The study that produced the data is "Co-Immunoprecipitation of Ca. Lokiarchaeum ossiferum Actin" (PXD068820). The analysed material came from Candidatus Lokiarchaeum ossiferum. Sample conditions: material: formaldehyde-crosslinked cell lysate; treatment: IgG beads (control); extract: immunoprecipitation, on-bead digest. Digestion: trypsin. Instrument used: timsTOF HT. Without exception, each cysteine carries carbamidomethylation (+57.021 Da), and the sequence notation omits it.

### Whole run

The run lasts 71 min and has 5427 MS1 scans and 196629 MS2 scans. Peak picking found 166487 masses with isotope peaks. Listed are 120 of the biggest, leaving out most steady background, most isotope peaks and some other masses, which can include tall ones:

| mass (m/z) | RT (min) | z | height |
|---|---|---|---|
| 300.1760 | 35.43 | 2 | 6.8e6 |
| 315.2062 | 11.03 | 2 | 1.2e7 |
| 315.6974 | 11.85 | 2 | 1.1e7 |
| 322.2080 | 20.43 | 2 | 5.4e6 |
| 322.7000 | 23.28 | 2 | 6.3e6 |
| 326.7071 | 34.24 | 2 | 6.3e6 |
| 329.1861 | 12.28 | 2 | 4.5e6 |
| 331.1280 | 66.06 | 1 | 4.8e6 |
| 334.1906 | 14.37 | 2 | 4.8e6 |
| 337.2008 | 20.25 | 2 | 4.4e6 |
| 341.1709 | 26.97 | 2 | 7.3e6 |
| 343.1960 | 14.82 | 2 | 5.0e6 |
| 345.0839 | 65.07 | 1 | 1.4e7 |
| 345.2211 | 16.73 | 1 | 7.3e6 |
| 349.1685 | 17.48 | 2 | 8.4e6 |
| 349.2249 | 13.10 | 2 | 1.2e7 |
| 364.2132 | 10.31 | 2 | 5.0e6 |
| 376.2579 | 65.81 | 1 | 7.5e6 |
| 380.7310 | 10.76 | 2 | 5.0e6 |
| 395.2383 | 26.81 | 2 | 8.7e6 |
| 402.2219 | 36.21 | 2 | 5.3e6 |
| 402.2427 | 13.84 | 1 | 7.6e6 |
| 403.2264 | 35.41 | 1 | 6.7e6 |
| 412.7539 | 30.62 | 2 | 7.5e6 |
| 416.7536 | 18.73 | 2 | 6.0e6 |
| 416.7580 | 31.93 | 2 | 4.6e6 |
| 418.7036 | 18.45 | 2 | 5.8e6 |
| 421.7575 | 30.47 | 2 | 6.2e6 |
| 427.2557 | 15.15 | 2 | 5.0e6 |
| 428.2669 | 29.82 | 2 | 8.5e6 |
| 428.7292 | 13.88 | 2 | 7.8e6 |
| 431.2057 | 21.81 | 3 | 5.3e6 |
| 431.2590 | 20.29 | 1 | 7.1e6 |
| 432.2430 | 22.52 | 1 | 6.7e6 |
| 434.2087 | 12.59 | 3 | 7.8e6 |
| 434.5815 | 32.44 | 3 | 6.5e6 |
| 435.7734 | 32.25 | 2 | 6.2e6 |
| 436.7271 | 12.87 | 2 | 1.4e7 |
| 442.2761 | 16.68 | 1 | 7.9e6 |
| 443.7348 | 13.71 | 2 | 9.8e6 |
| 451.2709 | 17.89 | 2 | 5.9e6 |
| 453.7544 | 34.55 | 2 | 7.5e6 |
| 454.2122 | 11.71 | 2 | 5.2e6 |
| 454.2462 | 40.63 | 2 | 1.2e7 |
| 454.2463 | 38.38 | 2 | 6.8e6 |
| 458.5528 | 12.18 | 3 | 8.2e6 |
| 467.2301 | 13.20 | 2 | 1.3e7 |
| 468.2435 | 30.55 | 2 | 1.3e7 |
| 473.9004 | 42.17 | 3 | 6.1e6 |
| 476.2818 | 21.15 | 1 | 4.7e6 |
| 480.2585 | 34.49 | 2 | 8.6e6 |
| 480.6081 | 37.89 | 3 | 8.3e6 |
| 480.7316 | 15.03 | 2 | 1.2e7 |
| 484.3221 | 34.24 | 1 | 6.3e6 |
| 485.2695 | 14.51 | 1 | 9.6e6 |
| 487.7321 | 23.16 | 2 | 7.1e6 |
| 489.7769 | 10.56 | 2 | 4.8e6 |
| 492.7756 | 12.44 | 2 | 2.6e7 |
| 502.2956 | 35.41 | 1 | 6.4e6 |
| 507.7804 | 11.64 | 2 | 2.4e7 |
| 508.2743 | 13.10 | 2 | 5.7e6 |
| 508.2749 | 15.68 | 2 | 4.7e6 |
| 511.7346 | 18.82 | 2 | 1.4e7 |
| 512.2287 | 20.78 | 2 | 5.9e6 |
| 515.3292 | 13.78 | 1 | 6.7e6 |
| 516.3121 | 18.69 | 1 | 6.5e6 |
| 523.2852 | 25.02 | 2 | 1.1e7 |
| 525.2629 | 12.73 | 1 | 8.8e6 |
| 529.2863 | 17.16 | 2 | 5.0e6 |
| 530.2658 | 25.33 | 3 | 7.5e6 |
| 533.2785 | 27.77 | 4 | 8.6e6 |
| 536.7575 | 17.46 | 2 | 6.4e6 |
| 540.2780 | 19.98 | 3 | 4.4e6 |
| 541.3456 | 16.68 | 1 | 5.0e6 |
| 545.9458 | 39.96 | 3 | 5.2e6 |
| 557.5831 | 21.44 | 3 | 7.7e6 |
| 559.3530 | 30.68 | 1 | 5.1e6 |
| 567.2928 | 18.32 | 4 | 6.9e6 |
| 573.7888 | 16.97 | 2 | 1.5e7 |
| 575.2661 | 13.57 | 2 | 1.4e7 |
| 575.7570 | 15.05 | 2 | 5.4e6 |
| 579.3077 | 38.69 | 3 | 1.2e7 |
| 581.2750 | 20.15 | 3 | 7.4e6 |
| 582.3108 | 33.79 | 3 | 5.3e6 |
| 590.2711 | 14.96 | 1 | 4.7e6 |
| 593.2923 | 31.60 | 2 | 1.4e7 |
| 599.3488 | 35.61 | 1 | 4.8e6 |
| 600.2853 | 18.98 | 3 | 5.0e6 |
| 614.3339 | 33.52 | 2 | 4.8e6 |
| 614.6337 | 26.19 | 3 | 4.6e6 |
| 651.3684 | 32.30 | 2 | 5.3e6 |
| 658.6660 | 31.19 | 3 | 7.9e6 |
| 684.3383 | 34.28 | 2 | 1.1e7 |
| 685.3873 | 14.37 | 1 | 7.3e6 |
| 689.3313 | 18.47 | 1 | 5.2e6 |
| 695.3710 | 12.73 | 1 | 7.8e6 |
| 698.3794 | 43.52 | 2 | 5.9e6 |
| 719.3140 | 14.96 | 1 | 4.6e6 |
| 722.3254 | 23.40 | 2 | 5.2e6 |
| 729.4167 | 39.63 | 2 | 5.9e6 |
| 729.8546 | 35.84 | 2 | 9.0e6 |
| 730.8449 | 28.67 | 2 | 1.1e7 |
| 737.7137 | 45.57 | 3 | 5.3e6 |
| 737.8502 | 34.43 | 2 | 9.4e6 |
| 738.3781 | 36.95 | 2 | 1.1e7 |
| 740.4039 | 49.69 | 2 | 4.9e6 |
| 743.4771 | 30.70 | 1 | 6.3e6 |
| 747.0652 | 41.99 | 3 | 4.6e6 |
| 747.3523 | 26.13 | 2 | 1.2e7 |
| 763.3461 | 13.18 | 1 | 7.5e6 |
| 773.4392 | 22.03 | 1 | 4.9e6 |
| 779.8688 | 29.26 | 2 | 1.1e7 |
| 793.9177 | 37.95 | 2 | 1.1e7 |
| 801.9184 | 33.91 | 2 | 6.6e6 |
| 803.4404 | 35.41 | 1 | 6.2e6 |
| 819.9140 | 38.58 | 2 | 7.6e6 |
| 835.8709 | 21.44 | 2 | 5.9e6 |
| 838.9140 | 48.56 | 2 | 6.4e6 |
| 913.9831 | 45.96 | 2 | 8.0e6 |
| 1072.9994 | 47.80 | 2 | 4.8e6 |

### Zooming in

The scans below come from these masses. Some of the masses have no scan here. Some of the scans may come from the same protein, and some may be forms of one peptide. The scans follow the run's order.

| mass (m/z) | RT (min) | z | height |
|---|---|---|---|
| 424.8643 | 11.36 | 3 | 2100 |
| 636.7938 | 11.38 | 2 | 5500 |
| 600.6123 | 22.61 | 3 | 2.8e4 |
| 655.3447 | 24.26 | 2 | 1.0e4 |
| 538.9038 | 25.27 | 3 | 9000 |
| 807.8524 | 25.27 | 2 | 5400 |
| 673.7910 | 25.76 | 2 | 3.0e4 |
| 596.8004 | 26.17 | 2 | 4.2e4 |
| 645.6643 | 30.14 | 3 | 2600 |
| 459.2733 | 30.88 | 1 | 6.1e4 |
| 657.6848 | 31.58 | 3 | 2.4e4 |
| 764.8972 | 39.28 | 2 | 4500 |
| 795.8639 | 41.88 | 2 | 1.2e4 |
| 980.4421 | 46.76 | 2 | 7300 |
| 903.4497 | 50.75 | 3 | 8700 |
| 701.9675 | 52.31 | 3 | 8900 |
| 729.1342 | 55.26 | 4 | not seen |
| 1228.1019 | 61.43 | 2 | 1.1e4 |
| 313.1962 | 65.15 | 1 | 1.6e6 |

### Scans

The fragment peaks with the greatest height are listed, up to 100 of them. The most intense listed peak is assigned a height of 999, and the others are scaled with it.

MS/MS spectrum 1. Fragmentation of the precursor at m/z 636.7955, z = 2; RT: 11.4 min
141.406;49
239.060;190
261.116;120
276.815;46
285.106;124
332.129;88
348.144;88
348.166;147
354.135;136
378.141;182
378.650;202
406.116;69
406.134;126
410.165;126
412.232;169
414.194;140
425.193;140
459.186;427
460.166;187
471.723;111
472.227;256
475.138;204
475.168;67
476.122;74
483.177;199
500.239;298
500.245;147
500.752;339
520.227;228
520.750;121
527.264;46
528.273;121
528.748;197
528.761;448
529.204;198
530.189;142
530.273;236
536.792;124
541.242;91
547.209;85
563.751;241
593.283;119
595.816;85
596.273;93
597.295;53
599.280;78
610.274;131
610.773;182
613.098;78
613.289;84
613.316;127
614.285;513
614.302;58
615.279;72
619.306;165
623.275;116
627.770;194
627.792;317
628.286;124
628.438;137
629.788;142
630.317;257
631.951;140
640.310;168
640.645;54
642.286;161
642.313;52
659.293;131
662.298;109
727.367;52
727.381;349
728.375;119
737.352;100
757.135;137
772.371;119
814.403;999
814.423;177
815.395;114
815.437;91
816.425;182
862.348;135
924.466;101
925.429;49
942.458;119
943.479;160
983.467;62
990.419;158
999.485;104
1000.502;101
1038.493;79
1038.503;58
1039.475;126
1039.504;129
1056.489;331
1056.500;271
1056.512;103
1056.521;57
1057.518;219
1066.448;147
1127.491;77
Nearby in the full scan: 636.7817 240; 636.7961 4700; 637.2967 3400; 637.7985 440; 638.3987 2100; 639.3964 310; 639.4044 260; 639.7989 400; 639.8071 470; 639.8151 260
Peptide call: SEGGQSISDQHK [99%]
Protein: VWFA domain-containing protein (NEF87_002629, A0ABY6HS61)
Fragment matches: y3 (412.232), b5 (459.186), y9^2+ (500.245), y4 (527.264), y10^2+ (528.761), b11^2+ (563.751), y11^2+ (593.283), y5-H2O (596.273), y5 (614.285), prec-H2O^2+ (627.792), prec-NH3^2+ (628.286), b7 (659.293), y6 (727.367), y7 (814.403), y8-H2O (924.466), y8-NH3 (925.429), y8 (942.458), y9 (999.485), y10-H2O (1038.493), y10-NH3 (1039.475), y10 (1056.512)

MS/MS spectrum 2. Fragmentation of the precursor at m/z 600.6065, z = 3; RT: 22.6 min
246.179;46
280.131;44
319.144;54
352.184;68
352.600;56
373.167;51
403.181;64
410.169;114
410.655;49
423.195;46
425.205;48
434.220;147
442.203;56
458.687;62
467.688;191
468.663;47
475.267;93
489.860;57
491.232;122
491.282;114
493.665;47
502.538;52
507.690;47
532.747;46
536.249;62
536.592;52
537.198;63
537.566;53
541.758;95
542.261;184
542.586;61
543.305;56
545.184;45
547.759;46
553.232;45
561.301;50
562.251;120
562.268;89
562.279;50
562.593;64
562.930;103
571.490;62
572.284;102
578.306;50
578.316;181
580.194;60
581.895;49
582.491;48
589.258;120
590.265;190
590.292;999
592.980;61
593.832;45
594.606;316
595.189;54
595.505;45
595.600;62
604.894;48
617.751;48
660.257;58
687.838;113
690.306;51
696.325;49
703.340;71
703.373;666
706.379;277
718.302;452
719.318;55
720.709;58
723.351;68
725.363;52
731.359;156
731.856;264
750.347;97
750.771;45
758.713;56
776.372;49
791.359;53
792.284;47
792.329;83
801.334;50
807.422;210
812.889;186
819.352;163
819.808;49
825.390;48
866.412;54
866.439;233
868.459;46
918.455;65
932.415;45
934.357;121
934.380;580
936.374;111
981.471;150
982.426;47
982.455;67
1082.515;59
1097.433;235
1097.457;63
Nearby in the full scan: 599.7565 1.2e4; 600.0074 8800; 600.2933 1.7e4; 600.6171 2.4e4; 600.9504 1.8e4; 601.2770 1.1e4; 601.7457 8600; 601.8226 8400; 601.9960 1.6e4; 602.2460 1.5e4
Peptide call: DRTSEETDYIDDRGK [99%]
Protein: SDR family oxidoreductase (NEF87_001311, A0ABY6HND7)
Fragment matches: y6^2+ (352.184), y7-NH3^2+ (425.205), b4-H2O (442.203), b8-H2O^2+ (458.687), b8^2+ (467.688), y4 (475.267), y8^2+ (491.232), y9-H2O^2+ (532.747), y9^2+ (541.758), y14^3+ (562.268), y5-H2O (572.284), b5 (589.258), y5 (590.292), prec-H2O^3+ (594.606), a6 (690.306), y6 (703.373), b6 (718.302), a7 (791.359), b7-H2O (801.334), b7 (819.352), y7 (866.439), b8 (934.380), y8 (981.471), y9 (1082.515), b9 (1097.433)

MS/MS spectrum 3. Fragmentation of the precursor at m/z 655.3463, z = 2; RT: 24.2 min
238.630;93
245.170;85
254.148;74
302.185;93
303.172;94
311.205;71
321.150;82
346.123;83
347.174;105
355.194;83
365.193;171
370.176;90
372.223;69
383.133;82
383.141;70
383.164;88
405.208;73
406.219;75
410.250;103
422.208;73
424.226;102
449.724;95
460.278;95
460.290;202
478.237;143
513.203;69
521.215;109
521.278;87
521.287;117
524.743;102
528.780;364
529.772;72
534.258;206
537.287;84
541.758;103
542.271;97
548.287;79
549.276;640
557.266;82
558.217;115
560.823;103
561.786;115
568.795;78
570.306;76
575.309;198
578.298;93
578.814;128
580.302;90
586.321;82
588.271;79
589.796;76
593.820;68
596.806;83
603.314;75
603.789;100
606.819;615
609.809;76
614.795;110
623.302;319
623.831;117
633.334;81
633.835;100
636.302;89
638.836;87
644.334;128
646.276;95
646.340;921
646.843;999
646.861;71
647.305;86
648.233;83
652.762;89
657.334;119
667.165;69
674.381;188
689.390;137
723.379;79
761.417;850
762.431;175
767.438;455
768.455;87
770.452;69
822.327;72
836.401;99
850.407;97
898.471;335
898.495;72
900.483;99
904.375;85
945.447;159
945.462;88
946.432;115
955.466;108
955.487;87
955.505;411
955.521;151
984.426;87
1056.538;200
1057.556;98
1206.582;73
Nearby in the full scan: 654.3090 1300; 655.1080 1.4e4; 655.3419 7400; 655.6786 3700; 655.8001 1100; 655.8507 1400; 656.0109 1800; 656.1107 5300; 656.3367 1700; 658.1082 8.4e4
Peptide call: PGVTGHSVDTIAR [99%]
Protein: Methionine aminopeptidase 1, mitochondrial (NEF87_004617, A0ABY6HXT1)
Fragment matches: b3 (254.148), b4 (355.194), internal-TGHS (383.164), y4 (460.290), a6 (521.278), y10^2+ (528.780), b6 (549.276), y5 (575.309), y12^2+ (606.819), b7 (636.302), prec-H2O^2+ (646.340), prec-NH3^2+ (646.843), y6 (674.381), y7 (761.417), b9 (850.407), y8 (898.471), y9 (955.487), y10 (1056.538)

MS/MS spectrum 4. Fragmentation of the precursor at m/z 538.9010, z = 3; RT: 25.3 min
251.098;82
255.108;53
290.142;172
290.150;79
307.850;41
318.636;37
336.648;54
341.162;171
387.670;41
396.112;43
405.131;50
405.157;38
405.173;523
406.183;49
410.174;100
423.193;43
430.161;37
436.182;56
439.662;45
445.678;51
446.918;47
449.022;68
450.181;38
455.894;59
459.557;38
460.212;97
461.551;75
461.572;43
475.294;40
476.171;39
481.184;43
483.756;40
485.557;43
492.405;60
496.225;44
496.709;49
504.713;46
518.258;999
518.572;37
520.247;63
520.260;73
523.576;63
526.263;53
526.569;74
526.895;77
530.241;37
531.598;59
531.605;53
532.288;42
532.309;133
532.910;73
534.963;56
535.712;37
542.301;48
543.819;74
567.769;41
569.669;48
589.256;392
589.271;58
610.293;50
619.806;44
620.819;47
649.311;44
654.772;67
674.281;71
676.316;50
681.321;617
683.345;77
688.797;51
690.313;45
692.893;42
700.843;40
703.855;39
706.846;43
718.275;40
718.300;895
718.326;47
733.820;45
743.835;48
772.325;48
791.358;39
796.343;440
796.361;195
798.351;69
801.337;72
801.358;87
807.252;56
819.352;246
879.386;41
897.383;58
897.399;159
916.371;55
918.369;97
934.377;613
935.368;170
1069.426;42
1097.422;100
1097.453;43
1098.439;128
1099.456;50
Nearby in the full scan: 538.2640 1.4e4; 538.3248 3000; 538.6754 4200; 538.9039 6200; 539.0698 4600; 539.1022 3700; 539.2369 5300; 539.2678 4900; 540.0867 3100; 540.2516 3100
Compared with scan 2, the neutral mass is about 185.12 Da lighter. Recurring here: scan 2's b5, b6, b7, b8 and b9. Moved by the same mass: that scan's y4 to 290.150 (y2 here), y5 to 405.173 (y3 here), y6 to 518.258 (y4 here), y7 to 681.321 (y5 here), y8 to 796.343 (y6 here).
Peptide call: DRTSEETDYIDDR [99%]
Protein: SDR family oxidoreductase (NEF87_001311, A0ABY6HND7)
Fragment matches: b2-NH3 (255.108), y2 (290.150), y5^2+ (341.162), y3 (405.173), b7^2+ (410.174), b4 (460.212), y8-H2O^2+ (504.713), y4 (518.258), b5 (589.256), b11-NH3^2+ (654.772), y5 (681.321), b6 (718.300), a7 (791.358), y6 (796.343), b7-H2O (801.337), b7 (819.352), y7-H2O (879.386), y7 (897.399), b8-H2O (916.371), b8 (934.377), b9 (1097.453)

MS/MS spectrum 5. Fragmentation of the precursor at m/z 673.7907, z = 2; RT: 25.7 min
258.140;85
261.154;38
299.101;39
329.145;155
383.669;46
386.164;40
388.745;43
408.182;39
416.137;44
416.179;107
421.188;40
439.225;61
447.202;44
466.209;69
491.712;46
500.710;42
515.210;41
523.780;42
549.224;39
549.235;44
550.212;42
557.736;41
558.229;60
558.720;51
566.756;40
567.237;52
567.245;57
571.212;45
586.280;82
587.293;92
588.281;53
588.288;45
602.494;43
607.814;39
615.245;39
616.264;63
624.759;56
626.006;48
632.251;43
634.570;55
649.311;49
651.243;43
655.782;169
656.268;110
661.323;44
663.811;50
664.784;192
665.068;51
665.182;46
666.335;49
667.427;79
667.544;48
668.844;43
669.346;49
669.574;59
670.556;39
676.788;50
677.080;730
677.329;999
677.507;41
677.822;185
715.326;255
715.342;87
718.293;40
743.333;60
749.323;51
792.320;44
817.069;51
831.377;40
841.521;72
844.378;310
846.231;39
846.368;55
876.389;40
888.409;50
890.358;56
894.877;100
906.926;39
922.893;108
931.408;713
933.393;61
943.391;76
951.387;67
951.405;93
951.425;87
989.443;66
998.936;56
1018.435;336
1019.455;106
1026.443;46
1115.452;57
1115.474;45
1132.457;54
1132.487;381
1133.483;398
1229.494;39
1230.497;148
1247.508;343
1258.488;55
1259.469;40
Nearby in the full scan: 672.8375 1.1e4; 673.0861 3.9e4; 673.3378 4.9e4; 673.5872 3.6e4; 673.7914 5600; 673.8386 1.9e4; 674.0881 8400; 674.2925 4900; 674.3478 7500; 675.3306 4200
Peptide call: VDNSSEEFYEK [99%]
Protein: SDR family oxidoreductase (NEF87_001311, A0ABY6HND7)
Fragment matches: y2-H2O (258.140), b3 (329.145), b4 (416.179), y3 (439.225), y7^2+ (466.209), y8-H2O^2+ (500.710), y9-H2O^2+ (557.736), y9-NH3^2+ (558.229), y4 (586.280), y10-H2O^2+ (615.245), b6 (632.251), prec-H2O^2+ (664.784), y5 (715.326), y6 (844.378), b8-H2O (890.358), y7 (931.408), y8 (1018.435), y9-NH3 (1115.452), y9 (1132.487), y9 13C (1133.483), y10-H2O (1229.494), y10-NH3 (1230.497), y10 (1247.508)

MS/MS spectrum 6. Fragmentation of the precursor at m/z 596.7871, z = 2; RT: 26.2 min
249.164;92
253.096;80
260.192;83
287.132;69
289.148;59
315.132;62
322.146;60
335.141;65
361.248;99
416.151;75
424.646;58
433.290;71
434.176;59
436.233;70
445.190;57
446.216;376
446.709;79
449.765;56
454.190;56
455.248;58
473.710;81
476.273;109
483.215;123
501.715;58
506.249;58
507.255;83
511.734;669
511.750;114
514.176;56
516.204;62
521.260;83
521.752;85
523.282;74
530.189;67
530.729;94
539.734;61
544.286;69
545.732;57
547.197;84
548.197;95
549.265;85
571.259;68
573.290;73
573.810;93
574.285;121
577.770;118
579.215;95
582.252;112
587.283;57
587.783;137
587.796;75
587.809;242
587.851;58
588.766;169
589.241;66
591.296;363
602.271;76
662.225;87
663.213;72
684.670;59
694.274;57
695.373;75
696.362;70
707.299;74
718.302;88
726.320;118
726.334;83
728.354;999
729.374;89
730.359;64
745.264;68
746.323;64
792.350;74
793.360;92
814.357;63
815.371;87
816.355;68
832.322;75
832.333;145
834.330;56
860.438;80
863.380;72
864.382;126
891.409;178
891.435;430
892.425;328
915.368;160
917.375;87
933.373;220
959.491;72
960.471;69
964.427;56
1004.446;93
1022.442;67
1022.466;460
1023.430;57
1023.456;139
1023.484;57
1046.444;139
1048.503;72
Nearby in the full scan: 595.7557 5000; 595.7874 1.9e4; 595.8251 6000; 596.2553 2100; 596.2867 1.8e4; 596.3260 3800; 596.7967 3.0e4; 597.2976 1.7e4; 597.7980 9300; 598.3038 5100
Peptide call: GIMYHDDTIK [95%]
Protein: Solute-binding protein family 5 domain-containing protein (NEF87_000722, A0ABY6HPX9)
Fragment matches: y2 (260.192), y3 (361.248), internal-DDTI (445.190), y7^2+ (446.216), y4 (476.273), y8^2+ (511.734), internal-MYHD (547.197), y5-H2O (573.290), prec-H2O^2+ (587.783), y5 (591.296), b5 (602.271), y6 (728.354), b7 (832.333), y7 (891.409), b8-H2O (915.368), b8 (933.373), y8-H2O (1004.446), y8 (1022.466), b9 (1046.444)

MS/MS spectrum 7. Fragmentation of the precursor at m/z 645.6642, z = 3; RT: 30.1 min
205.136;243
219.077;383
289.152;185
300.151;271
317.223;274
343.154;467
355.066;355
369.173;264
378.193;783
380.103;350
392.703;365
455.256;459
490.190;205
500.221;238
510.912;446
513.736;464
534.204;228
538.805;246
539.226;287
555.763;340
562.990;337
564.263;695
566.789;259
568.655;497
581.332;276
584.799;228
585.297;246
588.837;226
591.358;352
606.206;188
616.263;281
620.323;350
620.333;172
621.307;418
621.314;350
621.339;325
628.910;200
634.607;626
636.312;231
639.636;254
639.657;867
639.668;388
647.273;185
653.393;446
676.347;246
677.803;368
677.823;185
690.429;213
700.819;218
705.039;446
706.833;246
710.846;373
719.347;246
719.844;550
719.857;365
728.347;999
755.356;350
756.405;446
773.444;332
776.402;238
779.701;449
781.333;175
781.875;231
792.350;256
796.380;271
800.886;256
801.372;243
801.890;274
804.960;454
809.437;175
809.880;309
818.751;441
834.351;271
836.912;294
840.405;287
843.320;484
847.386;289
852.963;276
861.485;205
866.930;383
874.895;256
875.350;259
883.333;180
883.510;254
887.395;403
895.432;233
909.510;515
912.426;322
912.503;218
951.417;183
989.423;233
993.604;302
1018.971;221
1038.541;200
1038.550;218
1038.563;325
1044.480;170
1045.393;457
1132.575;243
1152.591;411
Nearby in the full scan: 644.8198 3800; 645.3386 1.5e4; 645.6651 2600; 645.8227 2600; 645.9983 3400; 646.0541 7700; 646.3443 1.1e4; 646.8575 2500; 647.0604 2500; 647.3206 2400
Peptide call: TQRPHYNETINTYIGK [99%]
Protein: DNA-directed RNA polymerase subunit beta (NEF87_002137, A0ABY6HSL7)
Fragment matches: y3 (317.223), y8^2+ (455.256), b8^2+ (513.736), b9^2+ (564.263), y5 (581.332), b5 (620.323), prec-H2O^3+ (639.657), b11^2+ (677.823), b12-H2O^2+ (719.347), b12-NH3^2+ (719.844), b12^2+ (728.347), b13-H2O^2+ (800.886), b13-NH3^2+ (801.372), b13^2+ (809.880), y8 (909.510), y9 (1038.550), y10 (1152.591)

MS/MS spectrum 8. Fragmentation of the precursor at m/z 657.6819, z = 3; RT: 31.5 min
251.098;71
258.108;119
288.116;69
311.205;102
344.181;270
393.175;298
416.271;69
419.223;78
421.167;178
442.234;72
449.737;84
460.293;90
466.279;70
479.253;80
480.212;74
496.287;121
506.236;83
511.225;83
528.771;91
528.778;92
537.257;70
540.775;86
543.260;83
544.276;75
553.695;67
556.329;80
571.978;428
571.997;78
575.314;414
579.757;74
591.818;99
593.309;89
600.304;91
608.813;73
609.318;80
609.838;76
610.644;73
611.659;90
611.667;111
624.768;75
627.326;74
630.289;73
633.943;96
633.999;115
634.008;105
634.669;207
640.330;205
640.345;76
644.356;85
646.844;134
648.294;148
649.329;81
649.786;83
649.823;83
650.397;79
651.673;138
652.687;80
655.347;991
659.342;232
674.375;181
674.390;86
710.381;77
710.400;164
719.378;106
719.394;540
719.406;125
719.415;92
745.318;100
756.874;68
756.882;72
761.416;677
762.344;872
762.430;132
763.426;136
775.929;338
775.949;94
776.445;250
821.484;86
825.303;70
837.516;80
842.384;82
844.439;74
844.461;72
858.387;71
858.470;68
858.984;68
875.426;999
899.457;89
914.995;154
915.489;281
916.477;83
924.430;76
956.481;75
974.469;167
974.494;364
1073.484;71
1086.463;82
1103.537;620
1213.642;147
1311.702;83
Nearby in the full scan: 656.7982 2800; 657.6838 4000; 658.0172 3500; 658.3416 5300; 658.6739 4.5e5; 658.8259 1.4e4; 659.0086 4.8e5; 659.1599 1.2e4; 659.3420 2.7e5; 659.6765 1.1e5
Relative to scan 3, the neutral mass is about 661.35 Da heavier. The peaks in common include scan 3's y4, y5, y6, y7 and y10^2+. Shifted by that mass: that scan's b3 to 915.489 (b9 here).
Peptide call: AADYIKPGVTGHSVDTIAR [99%]
Protein: Methionine aminopeptidase 1, mitochondrial (NEF87_004617, A0ABY6HXT1)
Fragment matches: b3 (258.108), a4 (393.175), b4 (421.167), y8^2+ (449.737), y4 (460.293), b11-NH3^2+ (528.771), y10^2+ (528.778), y16^3+ (571.978), y5 (575.314), y18^3+ (633.999), b13-H2O^2+ (640.330), y13-NH3^2+ (646.844), b13^2+ (649.329), prec-H2O^3+ (651.673), y13^2+ (655.347), y6 (674.390), y14-H2O^2+ (710.381), y14^2+ (719.394), y7 (761.416), y15^2+ (775.929), y17^2+ (914.995), b9 (915.489)

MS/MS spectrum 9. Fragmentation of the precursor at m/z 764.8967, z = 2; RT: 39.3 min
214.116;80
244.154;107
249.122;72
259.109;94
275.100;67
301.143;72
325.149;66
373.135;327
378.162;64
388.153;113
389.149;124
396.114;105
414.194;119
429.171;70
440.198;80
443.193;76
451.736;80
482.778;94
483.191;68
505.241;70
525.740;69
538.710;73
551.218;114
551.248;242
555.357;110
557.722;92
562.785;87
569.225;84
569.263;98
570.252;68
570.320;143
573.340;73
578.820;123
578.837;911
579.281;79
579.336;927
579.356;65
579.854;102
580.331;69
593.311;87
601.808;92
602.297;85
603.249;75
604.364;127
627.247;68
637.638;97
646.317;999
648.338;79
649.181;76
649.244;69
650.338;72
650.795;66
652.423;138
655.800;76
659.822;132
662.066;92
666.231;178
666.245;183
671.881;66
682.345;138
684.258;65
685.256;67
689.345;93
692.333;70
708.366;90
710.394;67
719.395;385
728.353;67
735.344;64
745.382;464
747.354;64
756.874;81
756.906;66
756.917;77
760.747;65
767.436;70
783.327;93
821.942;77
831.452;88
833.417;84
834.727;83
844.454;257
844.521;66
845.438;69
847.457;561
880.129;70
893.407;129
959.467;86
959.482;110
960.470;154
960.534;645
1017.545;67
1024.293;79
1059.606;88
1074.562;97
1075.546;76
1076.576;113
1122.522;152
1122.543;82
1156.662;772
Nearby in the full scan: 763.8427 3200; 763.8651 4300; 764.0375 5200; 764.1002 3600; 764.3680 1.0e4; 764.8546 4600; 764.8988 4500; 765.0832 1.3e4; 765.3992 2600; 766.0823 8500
Peptide call: EGGEPVIQDGLISSK [90%]
Protein: VWFA domain-containing protein (NEF87_002629, A0ABY6HS61)
Fragment matches: b4 (373.135), b6-H2O (551.248), b6 (569.263), y11-NH3^2+ (570.320), y11^2+ (578.837), y11^2+ 13C (579.336), y6 (604.364), b7 (682.345), y7 (719.395), y8 (847.457), y9 (960.534), y10 (1059.606), y11 (1156.662)

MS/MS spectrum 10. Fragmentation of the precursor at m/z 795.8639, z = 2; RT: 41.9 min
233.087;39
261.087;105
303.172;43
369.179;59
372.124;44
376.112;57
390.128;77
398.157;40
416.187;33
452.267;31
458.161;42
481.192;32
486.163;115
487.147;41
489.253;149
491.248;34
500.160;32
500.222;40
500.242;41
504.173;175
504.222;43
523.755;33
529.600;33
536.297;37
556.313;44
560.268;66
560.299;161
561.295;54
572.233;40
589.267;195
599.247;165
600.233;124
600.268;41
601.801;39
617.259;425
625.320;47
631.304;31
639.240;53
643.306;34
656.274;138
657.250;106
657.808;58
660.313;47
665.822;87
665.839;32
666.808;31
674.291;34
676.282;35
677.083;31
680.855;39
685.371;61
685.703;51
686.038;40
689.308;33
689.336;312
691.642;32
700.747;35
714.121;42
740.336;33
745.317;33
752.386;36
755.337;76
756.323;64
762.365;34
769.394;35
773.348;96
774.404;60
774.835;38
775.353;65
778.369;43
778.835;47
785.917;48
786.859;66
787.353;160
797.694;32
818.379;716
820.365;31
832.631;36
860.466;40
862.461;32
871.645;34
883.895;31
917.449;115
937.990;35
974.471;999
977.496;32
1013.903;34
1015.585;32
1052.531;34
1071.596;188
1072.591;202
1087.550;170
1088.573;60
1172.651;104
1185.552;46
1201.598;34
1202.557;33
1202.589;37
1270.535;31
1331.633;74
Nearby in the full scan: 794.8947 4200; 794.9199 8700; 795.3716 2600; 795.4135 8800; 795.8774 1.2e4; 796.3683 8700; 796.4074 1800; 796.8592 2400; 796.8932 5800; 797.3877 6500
Peptide call: EMENLGVEEAWQR [99%]
Protein: Methionine aminopeptidase 1, mitochondrial (NEF87_004617, A0ABY6HXT1)
Fragment matches: b2 (261.087), y2 (303.172), b3-H2O (372.124), b3 (390.128), b4-H2O (486.163), b4-NH3 (487.147), y3 (489.253), b4 (504.173), y4 (560.299), a5 (589.267), b5-H2O (599.247), b5-NH3 (600.233), b5 (617.259), b6-H2O (656.274), b6-NH3 (657.250), y11^2+ (665.822), b6 (674.291), y5 (689.336), b7-H2O (755.337), b7-NH3 (756.323), b7 (773.348), prec-H2O^2+ (786.859), prec-NH3^2+ (787.353), y6 (818.379), y7 (917.449), y8 (974.471), y9 (1087.550), y10 (1201.598), b11-H2O (1270.535)

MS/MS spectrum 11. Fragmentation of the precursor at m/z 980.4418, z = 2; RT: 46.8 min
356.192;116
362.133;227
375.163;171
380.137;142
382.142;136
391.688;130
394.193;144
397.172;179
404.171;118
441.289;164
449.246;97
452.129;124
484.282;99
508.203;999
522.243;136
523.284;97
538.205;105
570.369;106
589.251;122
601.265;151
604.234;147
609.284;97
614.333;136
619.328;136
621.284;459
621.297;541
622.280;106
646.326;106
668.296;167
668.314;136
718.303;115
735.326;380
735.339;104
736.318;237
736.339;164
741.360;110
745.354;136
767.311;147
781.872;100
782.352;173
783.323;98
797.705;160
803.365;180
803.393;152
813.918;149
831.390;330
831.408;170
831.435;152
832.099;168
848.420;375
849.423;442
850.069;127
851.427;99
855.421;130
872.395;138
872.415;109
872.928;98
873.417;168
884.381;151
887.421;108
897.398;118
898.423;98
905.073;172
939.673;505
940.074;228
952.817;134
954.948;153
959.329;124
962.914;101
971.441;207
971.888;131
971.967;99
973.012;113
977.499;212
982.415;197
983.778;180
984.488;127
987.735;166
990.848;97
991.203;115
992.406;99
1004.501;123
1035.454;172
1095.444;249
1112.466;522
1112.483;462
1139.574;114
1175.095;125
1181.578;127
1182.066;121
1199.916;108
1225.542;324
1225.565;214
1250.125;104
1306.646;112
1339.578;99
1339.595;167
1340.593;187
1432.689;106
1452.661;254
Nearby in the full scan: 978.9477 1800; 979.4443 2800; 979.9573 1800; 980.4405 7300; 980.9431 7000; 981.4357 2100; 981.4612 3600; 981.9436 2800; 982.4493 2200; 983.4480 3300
Peptide call: DTYQLNIGGNTDFENMK [99%]
Protein: Myo-inositol-1-phosphate synthase GAPDH-like domain-containing protein (NEF87_002820, A0ABY6HSZ8)
Fragment matches: internal-QLN (356.192), b3-H2O (362.133), y3-NH3 (375.163), b4 (508.203), b5 (621.284), y5 (668.314), b6-NH3 (718.303), b6 (735.326), y14-H2O^2+ (781.872), y14-NH3^2+ (782.352), y6 (783.323), b7-NH3 (831.390), b7 (848.420), y15^2+ (872.395), y7 (884.381), b8-H2O (887.421), prec-H2O^2+ (971.441), y10-NH3 (1095.444), y10 (1112.466), y11 (1225.542), y12 (1339.595), y12 13C (1340.593), y13 (1452.661)

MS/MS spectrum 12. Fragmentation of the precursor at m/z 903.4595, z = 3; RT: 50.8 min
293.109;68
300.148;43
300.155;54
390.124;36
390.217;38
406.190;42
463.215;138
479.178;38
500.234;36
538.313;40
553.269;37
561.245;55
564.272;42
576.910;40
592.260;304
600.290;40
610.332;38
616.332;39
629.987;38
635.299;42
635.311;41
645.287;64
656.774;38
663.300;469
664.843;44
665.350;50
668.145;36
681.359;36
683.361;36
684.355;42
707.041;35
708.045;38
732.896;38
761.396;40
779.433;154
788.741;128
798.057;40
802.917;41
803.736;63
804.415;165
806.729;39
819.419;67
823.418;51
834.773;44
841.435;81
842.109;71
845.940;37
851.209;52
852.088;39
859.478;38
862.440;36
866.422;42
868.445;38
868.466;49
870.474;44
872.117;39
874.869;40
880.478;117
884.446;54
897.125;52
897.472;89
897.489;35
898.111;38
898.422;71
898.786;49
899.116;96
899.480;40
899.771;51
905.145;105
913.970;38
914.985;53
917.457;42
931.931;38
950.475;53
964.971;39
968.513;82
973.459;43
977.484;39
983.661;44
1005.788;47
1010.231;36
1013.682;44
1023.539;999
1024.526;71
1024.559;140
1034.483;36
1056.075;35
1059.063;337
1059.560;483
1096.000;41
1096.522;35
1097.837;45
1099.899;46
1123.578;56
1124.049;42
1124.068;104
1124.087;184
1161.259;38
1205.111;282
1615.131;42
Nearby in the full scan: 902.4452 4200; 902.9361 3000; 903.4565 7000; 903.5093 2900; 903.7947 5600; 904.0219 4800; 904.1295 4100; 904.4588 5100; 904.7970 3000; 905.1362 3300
Peptide call: DAIYEAPNVVQPIVSHEDMPVTGVK [90%]
Protein: Myo-inositol-1-phosphate synthase GAPDH-like domain-containing protein (NEF87_002820, A0ABY6HSZ8)
Fragment matches: b3 (300.155), b4 (463.215), b5 (592.260), y11^2+ (600.290), a6 (635.299), b6-H2O (645.287), b6 (663.300), y23^3+ (841.435), y16^2+ (868.466), b9 (973.459), y19^2+ (1023.539), y20^2+ (1059.063), y20^2+ 13C (1059.560), y21^2+ (1123.578), y22^2+ (1205.111)

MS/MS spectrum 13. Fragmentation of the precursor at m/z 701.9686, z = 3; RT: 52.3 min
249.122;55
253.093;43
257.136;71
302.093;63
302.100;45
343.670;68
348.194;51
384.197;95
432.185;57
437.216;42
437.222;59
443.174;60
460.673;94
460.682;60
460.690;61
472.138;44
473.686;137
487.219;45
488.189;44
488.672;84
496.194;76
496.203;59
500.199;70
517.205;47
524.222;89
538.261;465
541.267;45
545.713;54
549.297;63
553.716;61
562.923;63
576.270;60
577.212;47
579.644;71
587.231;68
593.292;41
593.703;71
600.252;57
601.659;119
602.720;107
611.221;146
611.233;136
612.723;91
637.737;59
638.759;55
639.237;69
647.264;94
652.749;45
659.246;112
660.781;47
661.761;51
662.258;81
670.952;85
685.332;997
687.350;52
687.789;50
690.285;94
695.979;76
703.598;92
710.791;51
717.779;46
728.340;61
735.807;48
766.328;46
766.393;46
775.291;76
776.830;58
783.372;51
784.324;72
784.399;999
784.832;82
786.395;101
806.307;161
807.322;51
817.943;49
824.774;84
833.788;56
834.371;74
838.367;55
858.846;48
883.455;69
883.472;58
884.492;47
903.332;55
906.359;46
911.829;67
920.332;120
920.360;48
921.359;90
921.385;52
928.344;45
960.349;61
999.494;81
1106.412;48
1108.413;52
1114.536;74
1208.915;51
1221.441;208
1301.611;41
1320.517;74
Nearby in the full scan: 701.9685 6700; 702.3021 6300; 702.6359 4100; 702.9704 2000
Peptide call: FHDGSDFNADDVVFTFDR [99%]
Protein: Solute-binding protein family 5 domain-containing protein (NEF87_000722, A0ABY6HPX9)
Fragment matches: internal-FT (249.122), internal-HD (253.093), a2 (257.136), internal-ADD (302.100), internal-VFT (348.194), y6-NH3^2+ (384.197), y3 (437.216), b8^2+ (460.682), b9^2+ (496.203), y4 (538.261), b10^2+ (553.716), b11-NH3^2+ (602.720), b11^2+ (611.221), b6 (659.246), y5 (685.332), prec-H2O^3+ (695.979), y6-H2O (766.393), y6 (784.399), b7 (806.307), y7 (883.472), b8-NH3 (903.332), b8 (920.360), b10 (1106.412), b11 (1221.441), b12 (1320.517)

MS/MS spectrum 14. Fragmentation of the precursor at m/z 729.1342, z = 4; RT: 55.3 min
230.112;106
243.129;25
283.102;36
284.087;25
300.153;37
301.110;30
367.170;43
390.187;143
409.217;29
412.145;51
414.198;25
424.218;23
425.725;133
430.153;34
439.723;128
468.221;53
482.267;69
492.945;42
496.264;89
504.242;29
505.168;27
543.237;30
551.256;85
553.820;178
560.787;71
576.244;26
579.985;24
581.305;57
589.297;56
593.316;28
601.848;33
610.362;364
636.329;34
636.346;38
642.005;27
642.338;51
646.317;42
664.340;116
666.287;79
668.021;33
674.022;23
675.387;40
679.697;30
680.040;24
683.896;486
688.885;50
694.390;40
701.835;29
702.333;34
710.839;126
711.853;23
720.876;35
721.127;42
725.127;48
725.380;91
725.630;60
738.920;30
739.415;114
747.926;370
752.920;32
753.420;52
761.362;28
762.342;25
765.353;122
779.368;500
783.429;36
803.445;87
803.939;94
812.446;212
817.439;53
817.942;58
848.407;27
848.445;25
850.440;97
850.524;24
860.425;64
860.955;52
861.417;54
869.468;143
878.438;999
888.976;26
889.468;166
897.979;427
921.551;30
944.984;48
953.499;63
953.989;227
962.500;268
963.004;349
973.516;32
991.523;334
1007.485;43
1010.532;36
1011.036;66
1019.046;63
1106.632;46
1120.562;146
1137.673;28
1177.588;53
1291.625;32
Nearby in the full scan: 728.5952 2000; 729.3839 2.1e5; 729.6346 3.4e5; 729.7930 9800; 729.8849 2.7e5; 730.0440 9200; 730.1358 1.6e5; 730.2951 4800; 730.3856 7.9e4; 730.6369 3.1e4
Peptide call: no peptide assigned

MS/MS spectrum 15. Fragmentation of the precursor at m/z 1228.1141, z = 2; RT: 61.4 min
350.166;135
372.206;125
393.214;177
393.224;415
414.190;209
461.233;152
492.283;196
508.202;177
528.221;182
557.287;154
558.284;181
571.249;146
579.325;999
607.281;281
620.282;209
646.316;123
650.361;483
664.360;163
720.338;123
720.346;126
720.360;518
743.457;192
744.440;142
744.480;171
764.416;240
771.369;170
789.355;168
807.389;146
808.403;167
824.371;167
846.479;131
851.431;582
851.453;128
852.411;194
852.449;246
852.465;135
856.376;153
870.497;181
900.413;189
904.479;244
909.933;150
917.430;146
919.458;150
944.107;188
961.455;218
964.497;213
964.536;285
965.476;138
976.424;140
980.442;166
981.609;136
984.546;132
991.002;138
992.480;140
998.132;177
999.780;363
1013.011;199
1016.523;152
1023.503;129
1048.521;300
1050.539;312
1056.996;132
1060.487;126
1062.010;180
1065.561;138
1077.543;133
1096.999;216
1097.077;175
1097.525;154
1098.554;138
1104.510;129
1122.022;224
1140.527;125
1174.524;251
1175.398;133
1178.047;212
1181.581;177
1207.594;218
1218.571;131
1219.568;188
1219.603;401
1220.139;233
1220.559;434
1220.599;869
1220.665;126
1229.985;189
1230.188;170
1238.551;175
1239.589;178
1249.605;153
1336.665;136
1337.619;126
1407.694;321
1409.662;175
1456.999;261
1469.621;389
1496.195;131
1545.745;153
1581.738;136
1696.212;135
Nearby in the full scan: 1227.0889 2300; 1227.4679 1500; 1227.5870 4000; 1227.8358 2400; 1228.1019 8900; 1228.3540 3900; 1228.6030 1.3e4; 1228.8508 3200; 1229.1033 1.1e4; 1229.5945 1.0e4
Peptide call: VYSGAEISQLAENEISNASVFAR [99%]
Protein: Potassium-transporting ATPase ATP-binding subunit (NEF87_001458, A0ABY6HNT4)
Fragment matches: b3 (350.166), y3 (393.224), y4 (492.283), y5 (579.325), b6 (607.281), y6 (650.361), b7 (720.360), y7 (764.416), b8 (807.389), y8 (851.431), b9-H2O (917.430), y9 (964.536), y19-NH3^2+ (1016.523), b10 (1048.521), y11 (1207.594), prec-NH3^2+ (1219.603), y12 (1336.665), y13 (1407.694)

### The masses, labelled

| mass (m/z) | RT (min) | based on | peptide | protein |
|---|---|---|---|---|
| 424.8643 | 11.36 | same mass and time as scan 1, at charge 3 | SEGGQSISDQHK | VWFA domain-containing protein (A0ABY6HS61) |
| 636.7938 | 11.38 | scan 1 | SEGGQSISDQHK | VWFA domain-containing protein (A0ABY6HS61) |
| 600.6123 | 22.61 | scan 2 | DRTSEETDYIDDRGK | SDR family oxidoreductase (A0ABY6HND7) |
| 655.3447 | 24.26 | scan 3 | PGVTGHSVDTIAR | Methionine aminopeptidase 1, mitochondrial (A0ABY6HXT1) |
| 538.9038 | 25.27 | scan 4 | DRTSEETDYIDDR | SDR family oxidoreductase (A0ABY6HND7) |
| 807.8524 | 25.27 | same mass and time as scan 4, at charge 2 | DRTSEETDYIDDR | SDR family oxidoreductase (A0ABY6HND7) |
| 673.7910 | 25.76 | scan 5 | VDNSSEEFYEK | SDR family oxidoreductase (A0ABY6HND7) |
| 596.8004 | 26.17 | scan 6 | GIMYHDDTIK | Solute-binding protein family 5 domain-containing protein (A0ABY6HPX9) |
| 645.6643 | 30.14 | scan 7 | TQRPHYNETINTYIGK | DNA-directed RNA polymerase subunit beta (A0ABY6HSL7) |
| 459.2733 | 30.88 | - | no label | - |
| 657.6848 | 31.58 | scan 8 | AADYIKPGVTGHSVDTIAR | Methionine aminopeptidase 1, mitochondrial (A0ABY6HXT1) |
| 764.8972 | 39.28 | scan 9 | EGGEPVIQDGLISSK | VWFA domain-containing protein (A0ABY6HS61) |
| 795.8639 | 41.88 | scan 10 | EMENLGVEEAWQR | Methionine aminopeptidase 1, mitochondrial (A0ABY6HXT1) |
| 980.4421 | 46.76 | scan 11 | DTYQLNIGGNTDFENMK | Myo-inositol-1-phosphate synthase GAPDH-like domain-containing protein (A0ABY6HSZ8) |
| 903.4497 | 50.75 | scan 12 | DAIYEAPNVVQPIVSHEDMPVTGVK | Myo-inositol-1-phosphate synthase GAPDH-like domain-containing protein (A0ABY6HSZ8) |
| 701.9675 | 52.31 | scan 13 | FHDGSDFNADDVVFTFDR | Solute-binding protein family 5 domain-containing protein (A0ABY6HPX9) |
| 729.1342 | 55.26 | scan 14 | no label | - |
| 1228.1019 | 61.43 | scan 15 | VYSGAEISQLAENEISNASVFAR | Potassium-transporting ATPase ATP-binding subunit (A0ABY6HNT4) |
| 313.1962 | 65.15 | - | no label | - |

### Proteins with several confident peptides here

- Scans 1 and 9: 2 peptides of VWFA domain-containing protein (NEF87_002629, A0ABY6HS61). These scans cover residues 57-71 and 202-213 of its 447 residues.
- Scans 2, 4 and 5: 3 peptides of SDR family oxidoreductase (NEF87_001311, A0ABY6HND7). These scans cover residues 72-86 and 127-137 of its 285 residues.
- Scans 3, 8 and 10: 3 peptides of Methionine aminopeptidase 1, mitochondrial (NEF87_004617, A0ABY6HXT1). These scans cover residues 234-246 and 322-340 of its 431 residues.
- Scans 6 and 13: 2 peptides of Solute-binding protein family 5 domain-containing protein (NEF87_000722, A0ABY6HPX9). These scans cover residues 111-128 and 345-354 of its 596 residues.
- Scans 11 and 12: 2 peptides of Myo-inositol-1-phosphate synthase GAPDH-like domain-containing protein (NEF87_002820, A0ABY6HSZ8). These scans cover residues 99-123 and 253-269 of its 398 residues.